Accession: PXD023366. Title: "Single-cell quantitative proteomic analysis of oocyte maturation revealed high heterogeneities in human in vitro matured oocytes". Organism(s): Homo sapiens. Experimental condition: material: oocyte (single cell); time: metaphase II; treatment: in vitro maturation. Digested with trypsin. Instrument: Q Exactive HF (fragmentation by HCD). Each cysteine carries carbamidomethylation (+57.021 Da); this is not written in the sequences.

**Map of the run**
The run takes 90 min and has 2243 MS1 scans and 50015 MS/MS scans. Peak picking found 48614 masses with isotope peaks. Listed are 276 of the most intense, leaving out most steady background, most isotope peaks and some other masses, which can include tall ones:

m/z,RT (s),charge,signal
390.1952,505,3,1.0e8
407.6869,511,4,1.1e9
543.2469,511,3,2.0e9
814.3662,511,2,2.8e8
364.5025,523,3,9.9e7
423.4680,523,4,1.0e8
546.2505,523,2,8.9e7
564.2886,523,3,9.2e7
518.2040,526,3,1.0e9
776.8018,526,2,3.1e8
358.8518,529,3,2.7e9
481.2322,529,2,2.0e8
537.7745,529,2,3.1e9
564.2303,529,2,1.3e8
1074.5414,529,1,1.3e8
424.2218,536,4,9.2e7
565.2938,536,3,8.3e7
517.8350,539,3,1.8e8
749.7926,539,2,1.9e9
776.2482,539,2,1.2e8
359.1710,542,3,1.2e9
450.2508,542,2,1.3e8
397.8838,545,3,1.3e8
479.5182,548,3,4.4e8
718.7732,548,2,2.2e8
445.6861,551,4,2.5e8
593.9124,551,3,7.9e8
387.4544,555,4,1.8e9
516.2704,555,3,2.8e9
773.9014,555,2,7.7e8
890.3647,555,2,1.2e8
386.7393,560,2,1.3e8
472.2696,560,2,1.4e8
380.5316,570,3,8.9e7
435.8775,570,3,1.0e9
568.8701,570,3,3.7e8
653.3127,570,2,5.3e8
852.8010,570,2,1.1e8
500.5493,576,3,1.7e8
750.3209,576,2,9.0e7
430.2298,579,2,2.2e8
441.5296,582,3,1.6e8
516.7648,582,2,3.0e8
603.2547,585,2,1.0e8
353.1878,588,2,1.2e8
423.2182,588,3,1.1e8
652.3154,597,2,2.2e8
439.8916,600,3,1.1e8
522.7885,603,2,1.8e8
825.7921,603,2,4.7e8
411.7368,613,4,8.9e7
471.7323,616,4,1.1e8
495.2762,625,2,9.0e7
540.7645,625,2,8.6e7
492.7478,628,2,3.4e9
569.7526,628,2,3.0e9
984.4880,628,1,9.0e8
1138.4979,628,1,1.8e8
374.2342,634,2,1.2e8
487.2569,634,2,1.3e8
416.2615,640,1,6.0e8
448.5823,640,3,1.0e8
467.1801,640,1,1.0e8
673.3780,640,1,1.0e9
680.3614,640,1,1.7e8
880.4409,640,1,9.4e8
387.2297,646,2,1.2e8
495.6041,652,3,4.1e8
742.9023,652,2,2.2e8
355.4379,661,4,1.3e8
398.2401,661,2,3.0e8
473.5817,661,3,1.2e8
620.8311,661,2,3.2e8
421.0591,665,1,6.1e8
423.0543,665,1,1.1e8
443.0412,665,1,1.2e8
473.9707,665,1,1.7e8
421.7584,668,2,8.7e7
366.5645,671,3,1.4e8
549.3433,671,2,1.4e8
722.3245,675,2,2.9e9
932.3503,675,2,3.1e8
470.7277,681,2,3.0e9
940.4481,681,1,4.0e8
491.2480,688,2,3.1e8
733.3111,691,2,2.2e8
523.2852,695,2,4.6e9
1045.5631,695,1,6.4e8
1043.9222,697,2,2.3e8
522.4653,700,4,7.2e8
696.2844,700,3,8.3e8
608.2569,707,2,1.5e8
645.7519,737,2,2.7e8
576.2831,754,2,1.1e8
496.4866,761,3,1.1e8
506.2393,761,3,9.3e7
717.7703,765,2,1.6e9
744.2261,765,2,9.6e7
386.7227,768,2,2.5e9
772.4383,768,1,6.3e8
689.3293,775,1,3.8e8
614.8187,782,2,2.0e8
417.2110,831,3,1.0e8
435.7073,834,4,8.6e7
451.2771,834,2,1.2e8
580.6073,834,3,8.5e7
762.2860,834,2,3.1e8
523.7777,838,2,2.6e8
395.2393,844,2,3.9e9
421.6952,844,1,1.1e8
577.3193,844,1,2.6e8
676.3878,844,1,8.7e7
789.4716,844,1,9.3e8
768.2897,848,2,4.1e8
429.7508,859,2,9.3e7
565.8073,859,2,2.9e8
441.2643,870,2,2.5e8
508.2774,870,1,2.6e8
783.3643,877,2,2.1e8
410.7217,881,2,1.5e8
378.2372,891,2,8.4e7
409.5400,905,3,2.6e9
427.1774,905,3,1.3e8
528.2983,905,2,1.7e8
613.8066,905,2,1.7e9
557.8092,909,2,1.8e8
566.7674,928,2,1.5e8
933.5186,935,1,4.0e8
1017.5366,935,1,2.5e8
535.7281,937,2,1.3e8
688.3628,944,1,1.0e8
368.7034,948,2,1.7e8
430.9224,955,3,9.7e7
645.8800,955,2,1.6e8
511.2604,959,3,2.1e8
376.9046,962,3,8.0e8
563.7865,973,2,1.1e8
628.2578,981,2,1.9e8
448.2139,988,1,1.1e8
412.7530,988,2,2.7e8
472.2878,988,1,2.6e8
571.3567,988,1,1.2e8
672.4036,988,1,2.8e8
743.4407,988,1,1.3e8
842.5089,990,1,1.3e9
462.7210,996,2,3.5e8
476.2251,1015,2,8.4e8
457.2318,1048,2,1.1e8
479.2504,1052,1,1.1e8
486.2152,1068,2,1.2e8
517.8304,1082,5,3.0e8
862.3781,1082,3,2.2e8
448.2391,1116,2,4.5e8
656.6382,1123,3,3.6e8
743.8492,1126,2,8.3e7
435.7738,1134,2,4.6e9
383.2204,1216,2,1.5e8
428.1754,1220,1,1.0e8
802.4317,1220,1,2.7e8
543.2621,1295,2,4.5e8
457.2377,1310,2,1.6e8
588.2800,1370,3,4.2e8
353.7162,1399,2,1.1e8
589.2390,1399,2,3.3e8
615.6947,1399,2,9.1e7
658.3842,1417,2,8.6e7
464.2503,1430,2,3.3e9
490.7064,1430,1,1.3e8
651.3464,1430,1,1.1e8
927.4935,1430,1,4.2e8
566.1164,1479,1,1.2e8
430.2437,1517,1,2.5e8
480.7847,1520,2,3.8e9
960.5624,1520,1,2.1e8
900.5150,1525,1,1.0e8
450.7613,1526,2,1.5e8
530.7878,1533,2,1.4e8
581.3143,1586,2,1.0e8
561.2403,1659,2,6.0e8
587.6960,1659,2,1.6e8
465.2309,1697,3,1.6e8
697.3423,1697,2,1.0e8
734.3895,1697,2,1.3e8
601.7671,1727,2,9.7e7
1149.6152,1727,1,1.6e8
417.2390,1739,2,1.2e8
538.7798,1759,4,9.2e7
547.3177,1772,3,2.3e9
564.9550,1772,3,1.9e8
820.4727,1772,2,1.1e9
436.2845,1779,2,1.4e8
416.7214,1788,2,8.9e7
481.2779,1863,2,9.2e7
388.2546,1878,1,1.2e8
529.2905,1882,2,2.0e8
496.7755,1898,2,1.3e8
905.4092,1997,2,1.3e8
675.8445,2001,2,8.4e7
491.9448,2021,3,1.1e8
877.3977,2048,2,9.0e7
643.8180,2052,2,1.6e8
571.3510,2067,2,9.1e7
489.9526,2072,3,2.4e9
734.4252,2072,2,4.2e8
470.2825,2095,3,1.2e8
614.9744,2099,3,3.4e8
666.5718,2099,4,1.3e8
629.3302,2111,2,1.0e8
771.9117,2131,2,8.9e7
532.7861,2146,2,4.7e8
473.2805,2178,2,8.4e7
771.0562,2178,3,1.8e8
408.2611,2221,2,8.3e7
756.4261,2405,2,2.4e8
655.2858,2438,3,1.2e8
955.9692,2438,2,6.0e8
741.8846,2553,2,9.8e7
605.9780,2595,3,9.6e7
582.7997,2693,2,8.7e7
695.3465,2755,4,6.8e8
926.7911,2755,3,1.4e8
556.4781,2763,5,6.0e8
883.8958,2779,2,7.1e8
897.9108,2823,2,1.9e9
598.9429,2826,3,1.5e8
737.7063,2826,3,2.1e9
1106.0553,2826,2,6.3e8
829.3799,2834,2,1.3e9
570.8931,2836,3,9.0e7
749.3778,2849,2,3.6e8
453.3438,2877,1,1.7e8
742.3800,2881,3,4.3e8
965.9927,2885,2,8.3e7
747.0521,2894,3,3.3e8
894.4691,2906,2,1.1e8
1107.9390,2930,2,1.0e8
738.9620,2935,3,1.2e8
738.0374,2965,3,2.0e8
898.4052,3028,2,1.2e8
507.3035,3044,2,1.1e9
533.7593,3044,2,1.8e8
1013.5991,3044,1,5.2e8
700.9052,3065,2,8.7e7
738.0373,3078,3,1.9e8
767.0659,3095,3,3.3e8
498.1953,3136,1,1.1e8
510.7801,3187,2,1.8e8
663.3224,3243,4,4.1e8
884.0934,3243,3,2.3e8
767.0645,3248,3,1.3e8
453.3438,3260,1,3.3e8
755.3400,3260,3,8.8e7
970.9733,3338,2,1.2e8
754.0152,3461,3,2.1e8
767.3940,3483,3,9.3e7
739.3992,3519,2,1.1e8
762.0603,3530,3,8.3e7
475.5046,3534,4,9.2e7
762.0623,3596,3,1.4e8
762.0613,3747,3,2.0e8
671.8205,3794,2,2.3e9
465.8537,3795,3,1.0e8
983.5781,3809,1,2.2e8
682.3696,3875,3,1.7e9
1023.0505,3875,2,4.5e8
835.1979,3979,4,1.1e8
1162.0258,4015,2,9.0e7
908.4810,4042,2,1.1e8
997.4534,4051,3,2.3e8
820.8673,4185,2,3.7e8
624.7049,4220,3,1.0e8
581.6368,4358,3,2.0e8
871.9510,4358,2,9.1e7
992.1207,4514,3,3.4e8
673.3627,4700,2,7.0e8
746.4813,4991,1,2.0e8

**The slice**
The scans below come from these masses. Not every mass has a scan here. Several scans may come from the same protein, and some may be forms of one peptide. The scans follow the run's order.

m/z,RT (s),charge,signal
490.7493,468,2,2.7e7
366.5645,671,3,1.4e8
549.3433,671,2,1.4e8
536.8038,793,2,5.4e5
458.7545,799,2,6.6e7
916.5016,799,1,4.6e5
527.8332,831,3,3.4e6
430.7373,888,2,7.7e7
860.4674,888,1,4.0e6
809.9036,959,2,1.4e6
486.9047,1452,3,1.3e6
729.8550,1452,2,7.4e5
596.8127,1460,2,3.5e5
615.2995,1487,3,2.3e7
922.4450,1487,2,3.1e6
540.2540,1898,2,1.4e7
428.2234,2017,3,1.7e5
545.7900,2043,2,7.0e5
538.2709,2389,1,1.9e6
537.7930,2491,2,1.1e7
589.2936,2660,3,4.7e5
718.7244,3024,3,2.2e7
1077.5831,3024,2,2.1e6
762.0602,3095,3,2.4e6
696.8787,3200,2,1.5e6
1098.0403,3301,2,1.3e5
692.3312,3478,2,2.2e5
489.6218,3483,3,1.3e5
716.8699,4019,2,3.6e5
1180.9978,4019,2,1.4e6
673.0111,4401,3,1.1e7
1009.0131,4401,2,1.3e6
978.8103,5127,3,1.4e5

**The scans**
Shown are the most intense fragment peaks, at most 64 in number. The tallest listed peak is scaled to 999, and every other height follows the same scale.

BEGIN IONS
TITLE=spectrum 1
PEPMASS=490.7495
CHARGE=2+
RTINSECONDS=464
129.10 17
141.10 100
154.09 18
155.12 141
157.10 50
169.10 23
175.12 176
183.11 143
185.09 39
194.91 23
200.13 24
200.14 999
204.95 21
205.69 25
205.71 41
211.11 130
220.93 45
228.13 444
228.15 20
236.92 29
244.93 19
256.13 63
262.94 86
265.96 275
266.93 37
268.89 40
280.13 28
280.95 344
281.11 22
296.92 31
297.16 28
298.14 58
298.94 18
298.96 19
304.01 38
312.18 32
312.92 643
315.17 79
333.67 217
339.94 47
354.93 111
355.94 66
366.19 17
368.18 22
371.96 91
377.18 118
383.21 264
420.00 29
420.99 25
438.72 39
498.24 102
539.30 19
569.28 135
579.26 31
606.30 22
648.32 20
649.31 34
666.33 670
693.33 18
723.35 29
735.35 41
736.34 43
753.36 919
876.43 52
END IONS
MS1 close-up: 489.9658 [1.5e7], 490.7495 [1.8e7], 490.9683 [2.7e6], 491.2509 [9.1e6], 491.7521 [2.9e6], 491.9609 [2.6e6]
What each peak is: 141.10: int(PA-CO) | 157.10: int(SP-CO) | 169.10: int(PA) | 175.12: y1+ | 185.09: int(SP) | 200.14: a2+ | 211.11: b2-NH3+ | 228.13: b2+ | 256.13: int(SPA) | 297.16: b3-H2O+ | 298.14: b3-NH3+ | 312.18: y2+ | 315.17: b3+ | 333.67: y6++ | 366.19: y3-NH3+ | 368.18: y7-H2O++ | 377.18: y7++ | 383.21: y3+ | 498.24: y4+ | 569.28: y5+ | 648.32: y6-H2O+ | 649.31: y6-NH3+ | 666.33: y6+ | 735.35: y7-H2O+ | 736.34: y7-NH3+ | 753.36: y7+
Assignment: NISPADAHR
How sure: 99%
Other candidates: none

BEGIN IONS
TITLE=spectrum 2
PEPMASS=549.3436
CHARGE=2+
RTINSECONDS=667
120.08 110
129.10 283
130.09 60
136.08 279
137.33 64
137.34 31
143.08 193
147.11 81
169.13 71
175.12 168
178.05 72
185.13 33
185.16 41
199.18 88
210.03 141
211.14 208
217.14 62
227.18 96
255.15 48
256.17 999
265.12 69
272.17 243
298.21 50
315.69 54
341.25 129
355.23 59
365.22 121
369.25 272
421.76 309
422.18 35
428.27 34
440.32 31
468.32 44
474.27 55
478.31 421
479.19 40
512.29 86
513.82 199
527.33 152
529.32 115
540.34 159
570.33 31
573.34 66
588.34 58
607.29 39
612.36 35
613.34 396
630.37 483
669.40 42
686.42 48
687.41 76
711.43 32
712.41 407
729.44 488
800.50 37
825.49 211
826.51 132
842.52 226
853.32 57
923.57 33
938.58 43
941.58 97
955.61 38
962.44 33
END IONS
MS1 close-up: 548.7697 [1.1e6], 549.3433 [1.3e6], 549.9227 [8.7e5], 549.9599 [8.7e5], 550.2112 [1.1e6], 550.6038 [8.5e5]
What each peak is: 143.08: b2+ | 175.12: y1+ | 185.13: int(AL) | 199.18: int(LL-CO) | 227.18: int(LL) | 255.15: y2-NH3+ | 256.17: b3+ | 272.17: y2+ | 298.21: int(ALL) | 315.69: y5++ | 341.25: a4+ | 365.22: y6++ | 369.25: b4+ | 421.76: y7++ | 428.27: y3+ | 440.32: a5+ | 468.32: b5+ | 478.31: y8++ | 512.29: y4-NH3+ | 513.82: y9++ | 529.32: y4+ | 540.34: precursor-H2O++ | 612.36: y5-H2O+ | 613.34: y5-NH3+ | 630.37: y5+ | 711.43: y6-H2O+ | 712.41: y6-NH3+ | 729.44: y6+ | 825.49: y7-NH3+ | 826.51: b8+ | 842.52: y7+ | 923.57: b9+ | 938.58: y8-NH3+ | 955.61: y8+
Assignment: AALLVTTRPR
How sure: 99%
Other candidates: none

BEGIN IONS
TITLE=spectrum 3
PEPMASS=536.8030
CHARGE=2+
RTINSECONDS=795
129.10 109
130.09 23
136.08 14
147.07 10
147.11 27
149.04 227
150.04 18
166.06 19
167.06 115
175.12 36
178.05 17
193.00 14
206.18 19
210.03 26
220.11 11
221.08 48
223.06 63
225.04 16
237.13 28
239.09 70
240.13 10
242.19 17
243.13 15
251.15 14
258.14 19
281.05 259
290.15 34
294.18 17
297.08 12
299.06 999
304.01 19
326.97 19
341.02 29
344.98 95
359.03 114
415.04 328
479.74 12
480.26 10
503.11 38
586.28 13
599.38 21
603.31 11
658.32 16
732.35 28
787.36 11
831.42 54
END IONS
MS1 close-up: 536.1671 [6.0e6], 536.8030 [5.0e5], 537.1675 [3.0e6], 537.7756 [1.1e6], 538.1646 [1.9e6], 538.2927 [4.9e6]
What each peak is: 175.12: y1+ | 242.19: b2+ | 480.26: y8++ | 586.28: y5-NH3+ | 603.31: y5+ | 732.35: y6+ | 831.42: y7+
Assignment: LKVELDEAR
How sure: 90%
Other candidates: none

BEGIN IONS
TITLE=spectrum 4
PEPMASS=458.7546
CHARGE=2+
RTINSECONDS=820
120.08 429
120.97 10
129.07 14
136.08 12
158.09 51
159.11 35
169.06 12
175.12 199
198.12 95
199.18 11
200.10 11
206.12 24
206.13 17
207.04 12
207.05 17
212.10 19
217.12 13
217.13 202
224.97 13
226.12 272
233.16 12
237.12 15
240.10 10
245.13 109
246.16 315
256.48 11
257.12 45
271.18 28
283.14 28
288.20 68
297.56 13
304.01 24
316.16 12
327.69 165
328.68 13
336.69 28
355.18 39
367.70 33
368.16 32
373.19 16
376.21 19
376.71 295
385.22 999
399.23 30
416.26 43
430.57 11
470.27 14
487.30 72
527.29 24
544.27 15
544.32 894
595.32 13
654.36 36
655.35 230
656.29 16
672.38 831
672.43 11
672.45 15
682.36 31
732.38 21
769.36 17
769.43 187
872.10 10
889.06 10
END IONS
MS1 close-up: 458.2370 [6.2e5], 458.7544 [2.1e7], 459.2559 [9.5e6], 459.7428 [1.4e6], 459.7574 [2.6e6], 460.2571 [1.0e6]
What each peak is: 120.08: F immonium | 129.07: int(GA) | 158.09: y1-NH3+ | 175.12: y1+ | 198.12: int(PQ-CO) | 200.10: int(AQ) | 217.13: a2+ | 226.12: int(PQ) | 245.13: b2+ | 257.12: int(QGA) | 271.18: y2-NH3+ | 283.14: int(PQG) | 288.20: y2+ | 336.69: y6++ | 355.18: b3-H2O+ | 373.19: b3+ | 376.71: y7-NH3++ | 385.22: y7++ | 399.23: y3-NH3+ | 416.26: y3+ | 470.27: y4-NH3+ | 487.30: y4+ | 527.29: y5-NH3+ | 544.32: y5+ | 595.32: int(PQGAQL) | 655.35: y6-NH3+ | 672.38: y6+ | 769.43: y7+
Assignment: FPQGAQLR
How sure: 99%
Other candidates: none

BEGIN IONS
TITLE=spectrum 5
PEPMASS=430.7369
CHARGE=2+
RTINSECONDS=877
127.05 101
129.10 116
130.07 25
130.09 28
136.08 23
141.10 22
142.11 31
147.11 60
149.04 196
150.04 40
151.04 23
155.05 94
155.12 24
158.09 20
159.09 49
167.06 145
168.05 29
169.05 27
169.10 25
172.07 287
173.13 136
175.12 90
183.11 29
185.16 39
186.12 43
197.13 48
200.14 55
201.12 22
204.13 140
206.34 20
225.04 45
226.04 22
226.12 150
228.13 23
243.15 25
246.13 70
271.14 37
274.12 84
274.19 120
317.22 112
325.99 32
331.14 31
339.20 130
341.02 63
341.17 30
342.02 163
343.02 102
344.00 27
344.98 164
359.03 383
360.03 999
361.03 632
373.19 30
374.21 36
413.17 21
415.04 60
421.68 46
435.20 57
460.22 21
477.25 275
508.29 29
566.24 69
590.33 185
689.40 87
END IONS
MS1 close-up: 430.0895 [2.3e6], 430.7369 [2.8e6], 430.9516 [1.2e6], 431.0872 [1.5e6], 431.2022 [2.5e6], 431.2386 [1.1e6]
What each peak is: 129.10: y1-H2O+ | 130.09: y1-NH3+ | 147.11: y1+ | 155.05: b2-NH3+ | 172.07: b2+ | 186.12: y2-H2O+ | 204.13: y2+ | 243.15: a3+ | 271.14: b3+ | 317.22: y3+ | 331.14: int(CLG) | 373.19: int(VIC) | 460.22: y4-NH3+ | 477.25: y4+ | 590.33: y5+ | 689.40: y6+
Assignment: GNVICLGK
How sure: 99%
Other candidates: none

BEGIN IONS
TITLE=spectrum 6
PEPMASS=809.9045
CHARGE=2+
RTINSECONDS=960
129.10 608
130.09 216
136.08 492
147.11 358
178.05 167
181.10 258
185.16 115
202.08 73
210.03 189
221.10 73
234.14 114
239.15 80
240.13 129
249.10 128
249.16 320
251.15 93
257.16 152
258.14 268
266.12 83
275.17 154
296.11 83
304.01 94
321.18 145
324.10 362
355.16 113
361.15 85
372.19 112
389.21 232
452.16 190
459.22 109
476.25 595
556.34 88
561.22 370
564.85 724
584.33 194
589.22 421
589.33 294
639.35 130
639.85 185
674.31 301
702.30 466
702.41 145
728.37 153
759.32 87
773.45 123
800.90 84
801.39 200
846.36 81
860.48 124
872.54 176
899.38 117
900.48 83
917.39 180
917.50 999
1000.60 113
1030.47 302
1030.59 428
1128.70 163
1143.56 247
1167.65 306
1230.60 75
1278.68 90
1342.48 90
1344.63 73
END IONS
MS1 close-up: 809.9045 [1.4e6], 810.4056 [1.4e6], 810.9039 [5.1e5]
What each peak is: 129.10: y1-H2O+ | 130.09: y1-NH3+ | 136.08: Y immonium | 147.11: y1+ | 202.08: int(SN) | 251.15: int(HL) | 257.16: y2-H2O+ | 258.14: y2-NH3+ | 266.12: int(QH) | 275.17: y2+ | 296.11: a2+ | 324.10: b2+ | 372.19: y3-NH3+ | 389.21: y3+ | 452.16: b3+ | 459.22: y4-NH3+ | 476.25: y4+ | 561.22: a4+ | 584.33: y11++ | 589.22: b4+ | 589.33: y5+ | 639.35: y12-H2O++ | 639.85: y12-NH3++ | 674.31: a5+ | 702.30: b5+ | 702.41: y6+ | 728.37: y13++ | 759.32: b6+ | 773.45: y7+ | 800.90: precursor-H2O++ | 801.39: precursor-NH3++ | 846.36: b7+ | 860.48: y8+ | 899.38: b8-H2O+ | 900.48: y9-NH3+ | 917.39: b8+ | 917.50: y9+ | 1030.47: b9+ | 1030.59: y10+ | 1143.56: b10+ | 1167.65: y11+ | 1230.60: b11+ | 1278.68: y12-NH3+ | 1344.63: b12+
Assignment: YCQHLGSALLSNQK
How sure: 99%
Other candidates: none

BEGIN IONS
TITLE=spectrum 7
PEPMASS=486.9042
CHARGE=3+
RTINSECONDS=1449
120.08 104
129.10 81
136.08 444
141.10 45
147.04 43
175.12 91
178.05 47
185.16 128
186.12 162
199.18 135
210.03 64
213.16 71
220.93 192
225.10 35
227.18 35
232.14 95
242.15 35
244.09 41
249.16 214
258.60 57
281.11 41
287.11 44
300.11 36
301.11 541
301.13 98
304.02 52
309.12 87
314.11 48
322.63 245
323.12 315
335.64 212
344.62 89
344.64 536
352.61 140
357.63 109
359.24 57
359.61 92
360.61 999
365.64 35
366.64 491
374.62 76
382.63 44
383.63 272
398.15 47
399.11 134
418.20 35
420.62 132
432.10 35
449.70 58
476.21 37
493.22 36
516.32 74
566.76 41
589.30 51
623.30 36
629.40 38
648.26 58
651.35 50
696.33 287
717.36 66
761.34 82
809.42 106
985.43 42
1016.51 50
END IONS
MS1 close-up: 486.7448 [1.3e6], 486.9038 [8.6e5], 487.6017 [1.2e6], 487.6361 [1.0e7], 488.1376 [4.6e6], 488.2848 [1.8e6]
What each peak is: 120.08: F immonium | 175.12: y1+ | 186.12: a2+ | 418.20: y3+ | 449.70: y7++ | 493.22: y8++ | 566.76: y9++ | 623.30: y10++ | 648.26: y5+ | 761.34: y6+ | 985.43: y8+
Assignment: NVLFSHLDDNER
How sure: 90%
Other candidates: none

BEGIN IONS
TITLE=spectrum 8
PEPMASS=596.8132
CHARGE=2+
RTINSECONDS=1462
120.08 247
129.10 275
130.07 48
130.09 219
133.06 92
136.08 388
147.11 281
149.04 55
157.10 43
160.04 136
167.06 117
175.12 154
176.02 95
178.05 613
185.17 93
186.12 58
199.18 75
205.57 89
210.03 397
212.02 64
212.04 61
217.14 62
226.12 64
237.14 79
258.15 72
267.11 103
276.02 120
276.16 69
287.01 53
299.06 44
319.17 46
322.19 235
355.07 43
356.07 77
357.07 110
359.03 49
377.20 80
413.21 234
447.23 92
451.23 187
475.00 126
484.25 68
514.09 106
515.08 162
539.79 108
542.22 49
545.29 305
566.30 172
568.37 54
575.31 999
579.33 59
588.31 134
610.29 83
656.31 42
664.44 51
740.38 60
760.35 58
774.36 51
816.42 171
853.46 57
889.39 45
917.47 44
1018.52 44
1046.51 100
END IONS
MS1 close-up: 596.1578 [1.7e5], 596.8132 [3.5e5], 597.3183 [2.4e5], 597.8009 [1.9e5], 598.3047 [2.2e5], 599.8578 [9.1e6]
What each peak is: 129.10: y1-H2O+ | 130.09: y1-NH3+ | 147.11: y1+ | 258.15: y2-H2O+ | 276.16: y2+ | 377.20: y3+ | 539.79: y9++ | 740.38: y6+ | 816.42: b7+ | 853.46: y7+ | 917.47: b8+ | 1018.52: a9+ | 1046.51: b9+
Assignment: NPQLIIDTEK with a sodium ion in place of a proton (+21.982 Da) (unlocalised)
How sure: 90%
Other candidates: none

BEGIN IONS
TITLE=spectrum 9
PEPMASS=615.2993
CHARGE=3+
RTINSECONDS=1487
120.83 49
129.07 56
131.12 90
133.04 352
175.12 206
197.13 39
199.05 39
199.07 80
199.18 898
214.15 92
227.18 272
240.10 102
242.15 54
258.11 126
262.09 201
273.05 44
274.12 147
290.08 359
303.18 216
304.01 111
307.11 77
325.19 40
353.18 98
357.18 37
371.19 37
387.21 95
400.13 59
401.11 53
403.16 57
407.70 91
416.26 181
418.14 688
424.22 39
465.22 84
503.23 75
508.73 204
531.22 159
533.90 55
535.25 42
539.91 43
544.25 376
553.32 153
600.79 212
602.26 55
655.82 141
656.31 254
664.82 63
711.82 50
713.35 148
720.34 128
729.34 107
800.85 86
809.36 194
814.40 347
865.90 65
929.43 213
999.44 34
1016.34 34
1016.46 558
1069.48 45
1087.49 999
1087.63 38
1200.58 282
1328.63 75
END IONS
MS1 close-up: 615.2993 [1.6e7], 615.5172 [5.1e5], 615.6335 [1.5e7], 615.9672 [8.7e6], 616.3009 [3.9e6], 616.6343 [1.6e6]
What each peak is: 133.04: C(cam) immonium | 175.12: y1+ | 199.18: a2+ | 214.15: int(QI-CO) | 227.18: b2+ | 240.10: int(EQ-H2O) | 242.15: int(QI) | 258.11: int(EQ) | 262.09: int(TC) | 274.12: int(LC) | 290.08: int(CE) | 303.18: y2+ | 353.18: int(EQI-H2O) | 357.18: y5++ | 371.19: int(EQI) | 387.21: b3+ | 400.13: int(CEQ-H2O) | 403.16: int(LCE) | 407.70: y6++ | 416.26: y3+ | 418.14: int(CEQ) | 465.22: y7++ | 508.73: y8++ | 531.22: int(LCEQ) | 535.25: y9-H2O++ | 539.91: y13+++ | 544.25: y9++ | 553.32: y4+ | 600.79: y10++ | 655.82: y11-H2O++ | 656.31: y11-NH3++ | 664.82: y11++ | 713.35: y5+ | 720.34: y12-H2O++ | 729.34: y12++ | 800.85: y13-NH3++ | 809.36: y13++ | 814.40: y6+ | 865.90: y14++ | 929.43: y7+ | 1016.46: y8+ | 1069.48: y9-H2O+ | 1087.49: y9+ | 1200.58: y10+ | 1328.63: y11+
Assignment: ILCEQIASDTCHLQR
How sure: 99%
Other candidates: none

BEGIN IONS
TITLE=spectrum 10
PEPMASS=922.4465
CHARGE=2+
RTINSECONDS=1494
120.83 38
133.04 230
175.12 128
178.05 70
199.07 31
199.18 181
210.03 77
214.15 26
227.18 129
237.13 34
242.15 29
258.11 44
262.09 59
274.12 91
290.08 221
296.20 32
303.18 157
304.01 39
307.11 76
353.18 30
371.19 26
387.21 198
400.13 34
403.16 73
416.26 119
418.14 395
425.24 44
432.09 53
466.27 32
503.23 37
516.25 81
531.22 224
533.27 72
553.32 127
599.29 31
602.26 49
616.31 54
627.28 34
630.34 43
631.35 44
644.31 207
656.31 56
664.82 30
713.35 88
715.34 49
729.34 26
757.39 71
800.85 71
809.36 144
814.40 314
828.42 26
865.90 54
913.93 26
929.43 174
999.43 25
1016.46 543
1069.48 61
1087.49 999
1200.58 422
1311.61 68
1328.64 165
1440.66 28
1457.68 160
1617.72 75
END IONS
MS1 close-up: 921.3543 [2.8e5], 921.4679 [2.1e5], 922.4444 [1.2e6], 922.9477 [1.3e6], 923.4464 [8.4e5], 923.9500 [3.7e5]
Same neutral mass as scan 9, at another charge and at about the same time. Shared peaks include scan 9's y8+, y9+, y10+, y11+, y11++, y12++, y13++ and y14++.
What each peak is: 133.04: C(cam) immonium | 175.12: y1+ | 199.18: a2+ | 214.15: int(QI-CO) | 227.18: b2+ | 242.15: int(QI) | 258.11: int(EQ) | 262.09: int(TC) | 274.12: int(LC) | 290.08: int(CE) | 303.18: y2+ | 353.18: int(EQI-H2O) | 371.19: int(EQI) | 387.21: b3+ | 400.13: int(CEQ-H2O) | 403.16: int(LCE) | 416.26: y3+ | 418.14: int(CEQ) | 516.25: b4+ | 531.22: int(LCEQ) | 553.32: y4+ | 616.31: a5+ | 627.28: b5-NH3+ | 644.31: b5+ | 656.31: y11-NH3++ | 664.82: y11++ | 713.35: y5+ | 729.34: y12++ | 757.39: b6+ | 800.85: y13-NH3++ | 809.36: y13++ | 814.40: y6+ | 828.42: b7+ | 865.90: y14++ | 913.93: precursor-NH3++ | 929.43: y7+ | 999.43: y8-NH3+ | 1016.46: y8+ | 1069.48: y9-H2O+ | 1087.49: y9+ | 1200.58: y10+ | 1311.61: y11-NH3+ | 1328.64: y11+ | 1440.66: y12-NH3+ | 1457.68: y12+ | 1617.72: y13+
Assignment: ILCEQIASDTCHLQR
How sure: 99%
Other candidates: none

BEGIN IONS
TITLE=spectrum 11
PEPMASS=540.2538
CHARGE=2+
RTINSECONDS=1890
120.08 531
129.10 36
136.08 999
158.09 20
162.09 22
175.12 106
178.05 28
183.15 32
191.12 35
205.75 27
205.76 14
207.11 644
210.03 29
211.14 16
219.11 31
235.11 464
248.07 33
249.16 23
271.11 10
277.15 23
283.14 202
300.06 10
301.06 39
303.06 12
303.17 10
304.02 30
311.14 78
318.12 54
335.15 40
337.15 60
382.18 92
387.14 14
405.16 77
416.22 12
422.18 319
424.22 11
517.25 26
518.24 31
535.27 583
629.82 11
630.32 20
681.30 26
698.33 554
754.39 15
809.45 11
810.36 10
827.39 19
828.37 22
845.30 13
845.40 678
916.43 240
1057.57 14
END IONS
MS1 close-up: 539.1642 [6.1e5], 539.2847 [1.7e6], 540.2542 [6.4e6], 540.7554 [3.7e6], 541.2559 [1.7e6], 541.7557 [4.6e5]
What each peak is: 120.08: F immonium | 136.08: Y immonium | 158.09: y1-NH3+ | 175.12: y1+ | 191.12: int(AF-CO) | 207.11: a2+ | 219.11: int(AF) | 235.11: b2+ | 248.07: int(SC) | 249.16: int(YL-CO) | 277.15: int(YL) | 283.14: int(FY-CO) | 311.14: int(FY) | 318.12: y2-NH3+ | 335.15: y2+ | 382.18: b3+ | 405.16: y3-NH3+ | 422.18: y3+ | 424.22: int(FYL) | 517.25: y4-H2O+ | 518.24: y4-NH3+ | 535.27: y4+ | 681.30: y5-NH3+ | 698.33: y5+ | 827.39: y6-H2O+ | 828.37: y6-NH3+ | 845.40: y6+ | 916.43: y7+
Assignment: YAFYLSCR
How sure: 99%
Other candidates: none

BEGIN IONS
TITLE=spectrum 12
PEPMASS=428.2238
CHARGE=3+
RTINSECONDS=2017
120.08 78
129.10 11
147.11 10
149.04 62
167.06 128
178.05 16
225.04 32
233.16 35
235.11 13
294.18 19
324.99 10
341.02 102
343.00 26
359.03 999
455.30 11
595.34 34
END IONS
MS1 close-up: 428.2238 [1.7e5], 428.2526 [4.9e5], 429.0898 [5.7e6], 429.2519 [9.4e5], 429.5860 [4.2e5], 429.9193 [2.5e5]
What each peak is: nothing assigned
Assignment: unassigned

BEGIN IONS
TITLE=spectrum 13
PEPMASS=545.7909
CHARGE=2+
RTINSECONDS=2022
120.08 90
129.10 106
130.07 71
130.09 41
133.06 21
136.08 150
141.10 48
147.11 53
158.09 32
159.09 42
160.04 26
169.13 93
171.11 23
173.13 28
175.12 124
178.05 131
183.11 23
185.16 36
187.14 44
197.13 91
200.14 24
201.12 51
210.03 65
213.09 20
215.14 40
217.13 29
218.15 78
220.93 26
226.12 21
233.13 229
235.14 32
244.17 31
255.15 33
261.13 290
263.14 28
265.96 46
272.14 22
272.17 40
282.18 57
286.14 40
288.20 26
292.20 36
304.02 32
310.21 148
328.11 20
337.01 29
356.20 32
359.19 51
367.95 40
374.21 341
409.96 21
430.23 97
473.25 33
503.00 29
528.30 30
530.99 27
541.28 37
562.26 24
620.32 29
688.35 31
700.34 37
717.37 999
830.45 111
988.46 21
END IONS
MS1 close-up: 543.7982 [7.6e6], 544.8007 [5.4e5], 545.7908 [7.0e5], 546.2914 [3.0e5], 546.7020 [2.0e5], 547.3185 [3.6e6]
What each peak is: 120.08: F immonium | 158.09: y1-NH3+ | 175.12: y1+ | 197.13: b2-CH4SO+ | 233.13: a2+ | 255.15: y2-NH3+ | 261.13: b2+ | 272.17: y2+ | 310.21: b3-CH4SO+ | 356.20: b3-H2O+ | 359.19: y6++ | 374.21: b3+ | 473.25: y4+ | 620.32: y5+ | 700.34: y6-NH3+ | 717.37: y6+ | 830.45: y7+
Assignment: M[Oxidation]LIPFSNPR
How sure: 99%
Other candidates: none

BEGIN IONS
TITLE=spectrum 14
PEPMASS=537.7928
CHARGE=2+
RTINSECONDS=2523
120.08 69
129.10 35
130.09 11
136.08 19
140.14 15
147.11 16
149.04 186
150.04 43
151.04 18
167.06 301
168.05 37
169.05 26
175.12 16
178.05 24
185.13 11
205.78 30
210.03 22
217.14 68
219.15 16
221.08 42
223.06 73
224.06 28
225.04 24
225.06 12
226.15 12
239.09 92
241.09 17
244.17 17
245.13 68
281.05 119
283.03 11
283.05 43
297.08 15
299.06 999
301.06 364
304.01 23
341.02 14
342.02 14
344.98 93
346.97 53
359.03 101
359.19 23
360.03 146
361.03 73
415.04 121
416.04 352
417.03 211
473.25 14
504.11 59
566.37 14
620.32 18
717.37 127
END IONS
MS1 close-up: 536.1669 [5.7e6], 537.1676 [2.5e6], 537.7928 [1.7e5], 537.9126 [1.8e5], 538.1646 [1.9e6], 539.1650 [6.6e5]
Compared with scan 13, this peptide measures about 16.00 Da lighter. Shared peaks include that scan's y1+, y4+, y5+, y6+ and y6++. Shifted by that mass: that scan's b2+ to 245.13.
What each peak is: 120.08: F immonium | 175.12: y1+ | 217.14: a2+ | 245.13: b2+ | 359.19: y6++ | 473.25: y4+ | 620.32: y5+ | 717.37: y6+
Assignment: MLIPFSNPR
How sure: 90%
Other candidates: none

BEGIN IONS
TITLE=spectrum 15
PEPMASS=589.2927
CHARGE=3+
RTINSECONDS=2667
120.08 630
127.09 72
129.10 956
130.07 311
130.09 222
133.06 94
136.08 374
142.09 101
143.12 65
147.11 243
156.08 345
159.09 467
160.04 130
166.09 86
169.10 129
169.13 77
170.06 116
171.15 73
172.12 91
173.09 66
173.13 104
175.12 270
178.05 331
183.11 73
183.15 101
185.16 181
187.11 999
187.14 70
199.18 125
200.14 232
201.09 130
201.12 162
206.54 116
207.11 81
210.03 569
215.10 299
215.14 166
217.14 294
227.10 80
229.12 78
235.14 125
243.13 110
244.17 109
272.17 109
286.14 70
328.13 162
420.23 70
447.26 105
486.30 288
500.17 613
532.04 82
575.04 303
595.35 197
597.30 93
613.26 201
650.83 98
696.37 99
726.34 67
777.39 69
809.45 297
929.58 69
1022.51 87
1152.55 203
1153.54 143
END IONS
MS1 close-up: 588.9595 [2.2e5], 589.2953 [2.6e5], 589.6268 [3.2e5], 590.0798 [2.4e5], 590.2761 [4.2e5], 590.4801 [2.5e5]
What each peak is: 156.08: y1+ | 187.11: a2+ | 215.10: b2+ | 286.14: b3+ | 328.13: y3+ | 500.17: y5+ | 613.26: y6+ | 726.34: y7+ | 1022.51: b10-H2O+ | 1152.55: y11+
Assignment: DVAEAKPELSLLGDGDH
How sure: 99%
Other candidates: none

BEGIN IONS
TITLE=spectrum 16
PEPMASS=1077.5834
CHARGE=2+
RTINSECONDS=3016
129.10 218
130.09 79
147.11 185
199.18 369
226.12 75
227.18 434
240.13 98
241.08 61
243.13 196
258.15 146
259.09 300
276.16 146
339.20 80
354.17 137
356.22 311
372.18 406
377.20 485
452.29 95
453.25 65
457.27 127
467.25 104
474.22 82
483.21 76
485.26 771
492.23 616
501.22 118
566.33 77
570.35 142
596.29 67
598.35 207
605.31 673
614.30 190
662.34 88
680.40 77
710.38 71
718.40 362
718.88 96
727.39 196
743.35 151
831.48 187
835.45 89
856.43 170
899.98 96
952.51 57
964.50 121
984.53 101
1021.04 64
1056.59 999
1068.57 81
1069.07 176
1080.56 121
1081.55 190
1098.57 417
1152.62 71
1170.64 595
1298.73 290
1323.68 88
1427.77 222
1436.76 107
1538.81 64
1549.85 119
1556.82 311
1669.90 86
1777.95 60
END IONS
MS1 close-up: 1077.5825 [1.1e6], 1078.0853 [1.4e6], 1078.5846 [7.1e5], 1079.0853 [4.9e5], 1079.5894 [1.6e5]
Against scan 8, this peptide measures about 961.54 Da heavier. Recurring here: scan 8's y1+, y2+ and y3+. Moved by the same mass: scan 8's b7+ to 1777.95 (b15+ here).
What each peak is: 129.10: y1-H2O+ | 130.09: y1-NH3+ | 147.11: y1+ | 199.18: a2+ | 226.12: int(PQ) | 227.18: b2+ | 241.08: int(EE-H2O) | 243.13: int(LE) | 258.15: y2-H2O+ | 259.09: int(EE) | 276.16: y2+ | 339.20: int(PQL) | 354.17: int(LEE-H2O) | 356.22: b3+ | 372.18: int(LEE) | 377.20: y3+ | 452.29: int(PQLI) | 453.25: int(NPQL) | 457.27: a4+ | 467.25: b4-H2O+ | 474.22: y4-H2O+ | 485.26: b4+ | 492.23: y4+ | 501.22: int(EEIE) | 570.35: a5+ | 598.35: b5+ | 605.31: y5+ | 662.34: b11++ | 680.40: int(PQLIID) | 710.38: b12-NH3++ | 718.40: y6+ | 718.88: b12++ | 727.39: b6+ | 831.48: y7+ | 835.45: y14++ | 856.43: b7+ | 899.98: y15++ | 964.50: y16++ | 984.53: b8+ | 1021.04: y17++ | 1056.59: y9+ | 1068.57: precursor-H2O++ | 1069.07: precursor-NH3++ | 1080.56: b9-H2O+ | 1081.55: b9-NH3+ | 1098.57: b9+ | 1152.62: y10-H2O+ | 1170.64: y10+ | 1298.73: y11+ | 1323.68: b11+ | 1427.77: y12+ | 1436.76: b12+ | 1538.81: y13-H2O+ | 1549.85: b13+ | 1556.82: y13+ | 1669.90: y14+ | 1777.95: b15+
Assignment: LLEEIEEKNPQLIIDTEK
How sure: 99%
Other candidates: none

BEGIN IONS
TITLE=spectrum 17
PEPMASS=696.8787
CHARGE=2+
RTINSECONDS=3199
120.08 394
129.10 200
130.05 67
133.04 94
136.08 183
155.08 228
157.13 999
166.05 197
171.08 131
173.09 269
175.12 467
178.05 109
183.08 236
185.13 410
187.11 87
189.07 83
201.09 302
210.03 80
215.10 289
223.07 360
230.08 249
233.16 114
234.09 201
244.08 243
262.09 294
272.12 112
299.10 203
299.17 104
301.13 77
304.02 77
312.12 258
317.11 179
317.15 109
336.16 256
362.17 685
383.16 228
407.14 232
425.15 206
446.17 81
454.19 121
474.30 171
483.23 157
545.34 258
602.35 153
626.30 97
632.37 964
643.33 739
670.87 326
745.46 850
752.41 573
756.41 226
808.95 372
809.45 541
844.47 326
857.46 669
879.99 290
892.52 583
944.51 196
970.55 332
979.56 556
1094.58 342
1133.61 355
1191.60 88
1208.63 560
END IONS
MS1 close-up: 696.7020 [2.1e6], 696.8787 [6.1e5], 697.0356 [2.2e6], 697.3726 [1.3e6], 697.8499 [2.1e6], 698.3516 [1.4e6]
What each peak is: 120.08: F immonium | 157.13: a2+ | 175.12: y1+ | 185.13: b2+ | 299.10: int(NDS-H2O) | 299.17: b3+ | 317.11: int(NDS) | 474.30: y4+ | 545.34: y5+ | 632.37: y6+ | 745.46: y7+ | 892.52: y8+ | 979.56: y9+ | 1094.58: y10+ | 1191.60: y11-NH3+ | 1208.63: y11+
Assignment: AINDSFLSASLVR
How sure: 99%
Other candidates: none

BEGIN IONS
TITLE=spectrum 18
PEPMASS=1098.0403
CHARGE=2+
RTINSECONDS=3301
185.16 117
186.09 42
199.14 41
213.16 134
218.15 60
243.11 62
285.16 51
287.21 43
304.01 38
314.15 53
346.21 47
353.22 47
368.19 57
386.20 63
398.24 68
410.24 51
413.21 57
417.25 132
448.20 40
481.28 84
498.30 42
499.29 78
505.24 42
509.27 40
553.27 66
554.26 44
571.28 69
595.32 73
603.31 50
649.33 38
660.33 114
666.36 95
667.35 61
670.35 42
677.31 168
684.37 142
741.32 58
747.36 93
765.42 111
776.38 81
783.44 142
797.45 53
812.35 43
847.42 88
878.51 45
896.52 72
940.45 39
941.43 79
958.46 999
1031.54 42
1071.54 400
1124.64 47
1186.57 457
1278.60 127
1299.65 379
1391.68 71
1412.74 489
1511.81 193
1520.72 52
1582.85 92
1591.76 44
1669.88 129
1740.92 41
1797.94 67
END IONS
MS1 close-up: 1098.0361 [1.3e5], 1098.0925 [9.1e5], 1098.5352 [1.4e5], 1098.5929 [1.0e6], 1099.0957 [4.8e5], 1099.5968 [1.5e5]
What each peak is: 199.14: b2+ | 677.31: y6+ | 776.38: y7+ | 847.42: y8+ | 1031.54: y10+ | 1278.60: y12+ | 1391.68: y13+ | 1520.72: y14+ | 1591.76: y15+
Assignment: VVYGGGAAEISCALAVSQEADK
How sure: 90%
Other candidates: none

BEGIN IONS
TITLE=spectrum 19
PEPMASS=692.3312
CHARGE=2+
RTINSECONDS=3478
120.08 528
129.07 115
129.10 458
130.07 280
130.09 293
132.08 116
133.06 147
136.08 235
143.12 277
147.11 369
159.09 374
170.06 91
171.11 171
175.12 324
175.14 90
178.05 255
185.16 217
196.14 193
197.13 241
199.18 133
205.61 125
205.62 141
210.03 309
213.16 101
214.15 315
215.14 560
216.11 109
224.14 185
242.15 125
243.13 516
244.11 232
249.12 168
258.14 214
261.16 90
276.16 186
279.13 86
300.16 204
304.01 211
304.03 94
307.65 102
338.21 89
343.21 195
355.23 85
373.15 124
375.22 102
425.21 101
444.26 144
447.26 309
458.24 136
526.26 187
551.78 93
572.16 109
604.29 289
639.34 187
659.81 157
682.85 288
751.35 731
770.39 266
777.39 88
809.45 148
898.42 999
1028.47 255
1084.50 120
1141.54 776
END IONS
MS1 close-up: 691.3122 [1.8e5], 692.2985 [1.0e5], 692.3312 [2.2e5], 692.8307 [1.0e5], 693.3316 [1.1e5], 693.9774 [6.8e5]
What each peak is: 120.08: F immonium | 159.09: W immonium | 175.12: y1+ | 215.14: a2+ | 243.13: b2+ | 300.16: b3+ | 343.21: y3+ | 373.15: int(EGW) | 444.26: y4+ | 604.29: y5+ | 751.35: y6+ | 898.42: y7+ | 1084.50: y8+
Assignment: LEGWFFCTPAR
How sure: 99%
Other candidates: none

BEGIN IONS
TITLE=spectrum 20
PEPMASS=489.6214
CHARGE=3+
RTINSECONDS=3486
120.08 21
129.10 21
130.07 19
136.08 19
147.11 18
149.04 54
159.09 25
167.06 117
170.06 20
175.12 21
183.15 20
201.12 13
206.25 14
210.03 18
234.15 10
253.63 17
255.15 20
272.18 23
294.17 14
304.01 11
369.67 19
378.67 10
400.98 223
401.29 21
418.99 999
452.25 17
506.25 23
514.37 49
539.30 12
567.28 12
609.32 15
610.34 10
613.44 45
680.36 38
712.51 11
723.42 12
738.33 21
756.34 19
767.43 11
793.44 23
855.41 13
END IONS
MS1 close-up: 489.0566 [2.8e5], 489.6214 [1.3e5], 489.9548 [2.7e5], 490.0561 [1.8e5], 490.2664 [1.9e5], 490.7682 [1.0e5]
What each peak is: 136.08: Y immonium | 175.12: y1+ | 183.15: a2+ | 539.30: y4+ | 610.34: y5+ | 723.42: y6+
Assignment: LPGITYVLAHLNR
How sure: 90%
Other candidates: none
Another precursor seems to contribute: WLLDFASK, 2+, precursor 490.27. Ions: 147.11: y1+ | 234.15: y2+ | 452.25: y4+ | 567.28: y5+ | 680.36: y6+ | 793.44: y7+

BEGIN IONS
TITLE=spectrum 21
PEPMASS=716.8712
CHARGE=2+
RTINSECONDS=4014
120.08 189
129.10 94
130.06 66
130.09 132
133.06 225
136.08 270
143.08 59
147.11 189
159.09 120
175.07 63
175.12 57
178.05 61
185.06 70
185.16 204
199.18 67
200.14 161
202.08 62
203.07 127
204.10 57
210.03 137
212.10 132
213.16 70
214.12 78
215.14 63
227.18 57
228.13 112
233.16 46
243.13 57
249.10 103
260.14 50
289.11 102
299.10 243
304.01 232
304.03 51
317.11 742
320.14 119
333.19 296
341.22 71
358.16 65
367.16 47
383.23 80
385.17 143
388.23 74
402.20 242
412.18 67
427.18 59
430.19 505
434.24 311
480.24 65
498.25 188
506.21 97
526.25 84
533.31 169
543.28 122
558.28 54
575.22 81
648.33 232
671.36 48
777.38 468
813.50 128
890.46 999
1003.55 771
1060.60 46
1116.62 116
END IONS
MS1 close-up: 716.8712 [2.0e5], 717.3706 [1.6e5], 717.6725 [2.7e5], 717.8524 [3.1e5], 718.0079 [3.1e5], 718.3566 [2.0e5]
What each peak is: 129.10: y1-H2O+ | 130.09: y1-NH3+ | 147.11: y1+ | 159.09: W immonium | 175.07: a2+ | 185.06: b2-H2O+ | 199.18: int(LL-CO) | 200.14: int(NL-CO) | 202.08: int(SN) | 203.07: b2+ | 215.14: int(LE-CO) | 227.18: int(LL) | 228.13: int(NL) | 243.13: int(LE) | 289.11: a3+ | 299.10: b3-H2O+ | 317.11: b3+ | 333.19: y2+ | 341.22: int(NLL) | 358.16: int(LED) | 402.20: a4+ | 412.18: b4-H2O+ | 430.19: b4+ | 434.24: y3+ | 526.25: b5-NH3+ | 533.31: y4+ | 543.28: b5+ | 648.33: y5+ | 777.38: y6+ | 890.46: y7+ | 1003.55: y8+ | 1116.62: y9+
Assignment: DSNLLLEDVTWK
How sure: 99%
Other candidates: none

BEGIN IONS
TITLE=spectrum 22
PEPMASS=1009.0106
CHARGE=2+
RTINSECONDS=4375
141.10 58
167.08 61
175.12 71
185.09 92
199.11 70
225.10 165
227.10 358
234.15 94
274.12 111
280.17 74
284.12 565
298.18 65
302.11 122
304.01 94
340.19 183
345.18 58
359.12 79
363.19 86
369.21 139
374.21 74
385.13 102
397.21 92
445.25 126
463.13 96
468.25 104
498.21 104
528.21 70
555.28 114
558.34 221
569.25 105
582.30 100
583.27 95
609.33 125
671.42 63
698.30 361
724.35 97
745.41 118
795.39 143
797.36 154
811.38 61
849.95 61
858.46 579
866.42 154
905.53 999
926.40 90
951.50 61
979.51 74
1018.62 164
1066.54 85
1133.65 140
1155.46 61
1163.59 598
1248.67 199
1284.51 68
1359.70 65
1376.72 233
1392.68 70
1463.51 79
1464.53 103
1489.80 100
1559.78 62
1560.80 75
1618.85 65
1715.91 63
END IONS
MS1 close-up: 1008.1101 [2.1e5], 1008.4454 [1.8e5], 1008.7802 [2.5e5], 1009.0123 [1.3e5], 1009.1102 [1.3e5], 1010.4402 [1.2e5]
What each peak is: 175.12: y1+ | 274.12: a2+ | 302.11: b2+ | 340.19: int(PEL) | 359.12: int(QDD) | 374.21: y3+ | 445.25: y4+ | 468.25: int(PELQ) | 528.21: b4+ | 558.34: y5+ | 583.27: int(PELQD) | 671.42: y6+ | 698.30: int(PELQDD) | 745.41: y13++ | 849.95: y15-NH3++ | 858.46: y15++ | 905.53: y8+ | 951.50: y16++ | 1018.62: y9+ | 1133.65: y10+ | 1248.67: y11+ | 1359.70: y12-NH3+ | 1376.72: y12+ | 1489.80: y13+ | 1618.85: y14+ | 1715.91: y15+
Assignment: DWPELQDDIPHILAQAR
How sure: 99%
Other candidates: none

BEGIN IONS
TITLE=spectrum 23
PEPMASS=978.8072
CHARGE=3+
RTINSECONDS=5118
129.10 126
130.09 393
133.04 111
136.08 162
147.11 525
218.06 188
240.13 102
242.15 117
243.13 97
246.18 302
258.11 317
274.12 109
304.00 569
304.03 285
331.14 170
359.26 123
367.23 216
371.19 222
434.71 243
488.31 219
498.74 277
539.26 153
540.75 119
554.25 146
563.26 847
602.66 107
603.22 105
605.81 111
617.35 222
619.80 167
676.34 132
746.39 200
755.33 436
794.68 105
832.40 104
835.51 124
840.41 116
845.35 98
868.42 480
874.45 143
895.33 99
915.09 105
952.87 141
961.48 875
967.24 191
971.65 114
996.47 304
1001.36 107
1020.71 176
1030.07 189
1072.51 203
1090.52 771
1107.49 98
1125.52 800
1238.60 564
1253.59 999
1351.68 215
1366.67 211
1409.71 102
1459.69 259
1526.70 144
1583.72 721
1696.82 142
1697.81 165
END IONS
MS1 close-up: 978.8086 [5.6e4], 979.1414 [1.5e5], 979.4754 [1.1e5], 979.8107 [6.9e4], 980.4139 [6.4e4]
What each peak is: 129.10: y1-H2O+ | 130.09: y1-NH3+ | 133.04: C(cam) immonium | 136.08: Y immonium | 147.11: y1+ | 218.06: int(GC) | 242.15: int(LQ) | 243.13: int(EL) | 246.18: y2+ | 258.11: int(QE) | 274.12: int(CL) | 331.14: int(LGC) | 359.26: y3+ | 371.19: int(LQE) | 434.71: b9++ | 488.31: y4+ | 498.74: b10++ | 539.26: b6+ | 554.25: b11-H2O++ | 563.26: b11++ | 617.35: y5+ | 619.80: b12++ | 676.34: b13++ | 746.39: y6+ | 755.33: b8+ | 832.40: b16-H2O++ | 868.42: b9+ | 874.45: y7+ | 961.48: y8+ | 996.47: b10+ | 1072.51: y9-H2O+ | 1090.52: y9+ | 1107.49: b11-H2O+ | 1125.52: b11+ | 1238.60: b12+ | 1253.59: y10+ | 1351.68: b13+ | 1366.67: y11+ | 1526.70: y12+ | 1583.72: y13+ | 1696.82: y14+
Assignment: GGHSTVTDLQELLGCLYESQEEELVK
How sure: 99%
Other candidates: none

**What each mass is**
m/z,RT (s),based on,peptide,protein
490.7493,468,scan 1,NISPADAHR,NLRP2
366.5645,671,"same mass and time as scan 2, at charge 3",AALLVTTRPR,NLRP2 (or a close relative)
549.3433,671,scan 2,AALLVTTRPR,NLRP2 (or a close relative)
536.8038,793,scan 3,LKVELDEAR,SPDL1
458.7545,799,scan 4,FPQGAQLR,NLRP2 (or a close relative)
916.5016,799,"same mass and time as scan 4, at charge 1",FPQGAQLR,NLRP2 (or a close relative)
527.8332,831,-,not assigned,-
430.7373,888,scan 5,GNVICLGK,NLRP2
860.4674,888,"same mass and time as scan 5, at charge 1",GNVICLGK,NLRP2
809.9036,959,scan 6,YCQHLGSALLSNQK,NLRP7
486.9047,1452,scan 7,NVLFSHLDDNER,PRKAR1A
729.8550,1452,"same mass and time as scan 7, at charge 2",NVLFSHLDDNER,PRKAR1A
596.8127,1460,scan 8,"NPQLIIDTEK plus a sodium ion in place of a proton (+21.982 Da), site not determined",NLRP2
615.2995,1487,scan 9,ILCEQIASDTCHLQR,NLRP2
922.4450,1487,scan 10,ILCEQIASDTCHLQR,NLRP2
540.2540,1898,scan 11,YAFYLSCR,NLRP2
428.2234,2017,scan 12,not assigned,-
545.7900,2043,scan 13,M[Oxidation]LIPFSNPR,NLRP2
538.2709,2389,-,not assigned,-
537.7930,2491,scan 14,MLIPFSNPR,NLRP2
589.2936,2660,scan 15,DVAEAKPELSLLGDGDH,IAH1
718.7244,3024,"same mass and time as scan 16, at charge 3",LLEEIEEKNPQLIIDTEK,NLRP2
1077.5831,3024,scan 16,LLEEIEEKNPQLIIDTEK,NLRP2
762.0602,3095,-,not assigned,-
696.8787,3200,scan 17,AINDSFLSASLVR,NLRP2
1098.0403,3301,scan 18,VVYGGGAAEISCALAVSQEADK,CCT5
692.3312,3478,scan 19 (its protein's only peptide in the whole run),LEGWFFCTPAR,DEGS2 (rests on one peptide)
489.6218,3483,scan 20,LPGITYVLAHLNR,DOP1A
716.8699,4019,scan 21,DSNLLLEDVTWK,PDPR
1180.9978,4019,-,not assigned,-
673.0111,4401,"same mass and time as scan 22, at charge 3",DWPELQDDIPHILAQAR,NLRP2
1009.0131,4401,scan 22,DWPELQDDIPHILAQAR,NLRP2
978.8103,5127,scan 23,GGHSTVTDLQELLGCLYESQEEELVK,NLRP2

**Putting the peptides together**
- Scans 1, 2, 4, 5, 8, 9, 10, 11, 13, 14, 16, 17, 22 and 23: 12 peptides of NACHT, LRR and PYD domains-containing protein 2 (NLRP2, Q9NX02). These scans cover residues 139-146, 191-199, 241-248, 265-281, 330-339, 437-444, 594-619, 705-732, 737-745 and 1030-1047 of its 1062 residues. 2 of the peptides could also come from a close relative.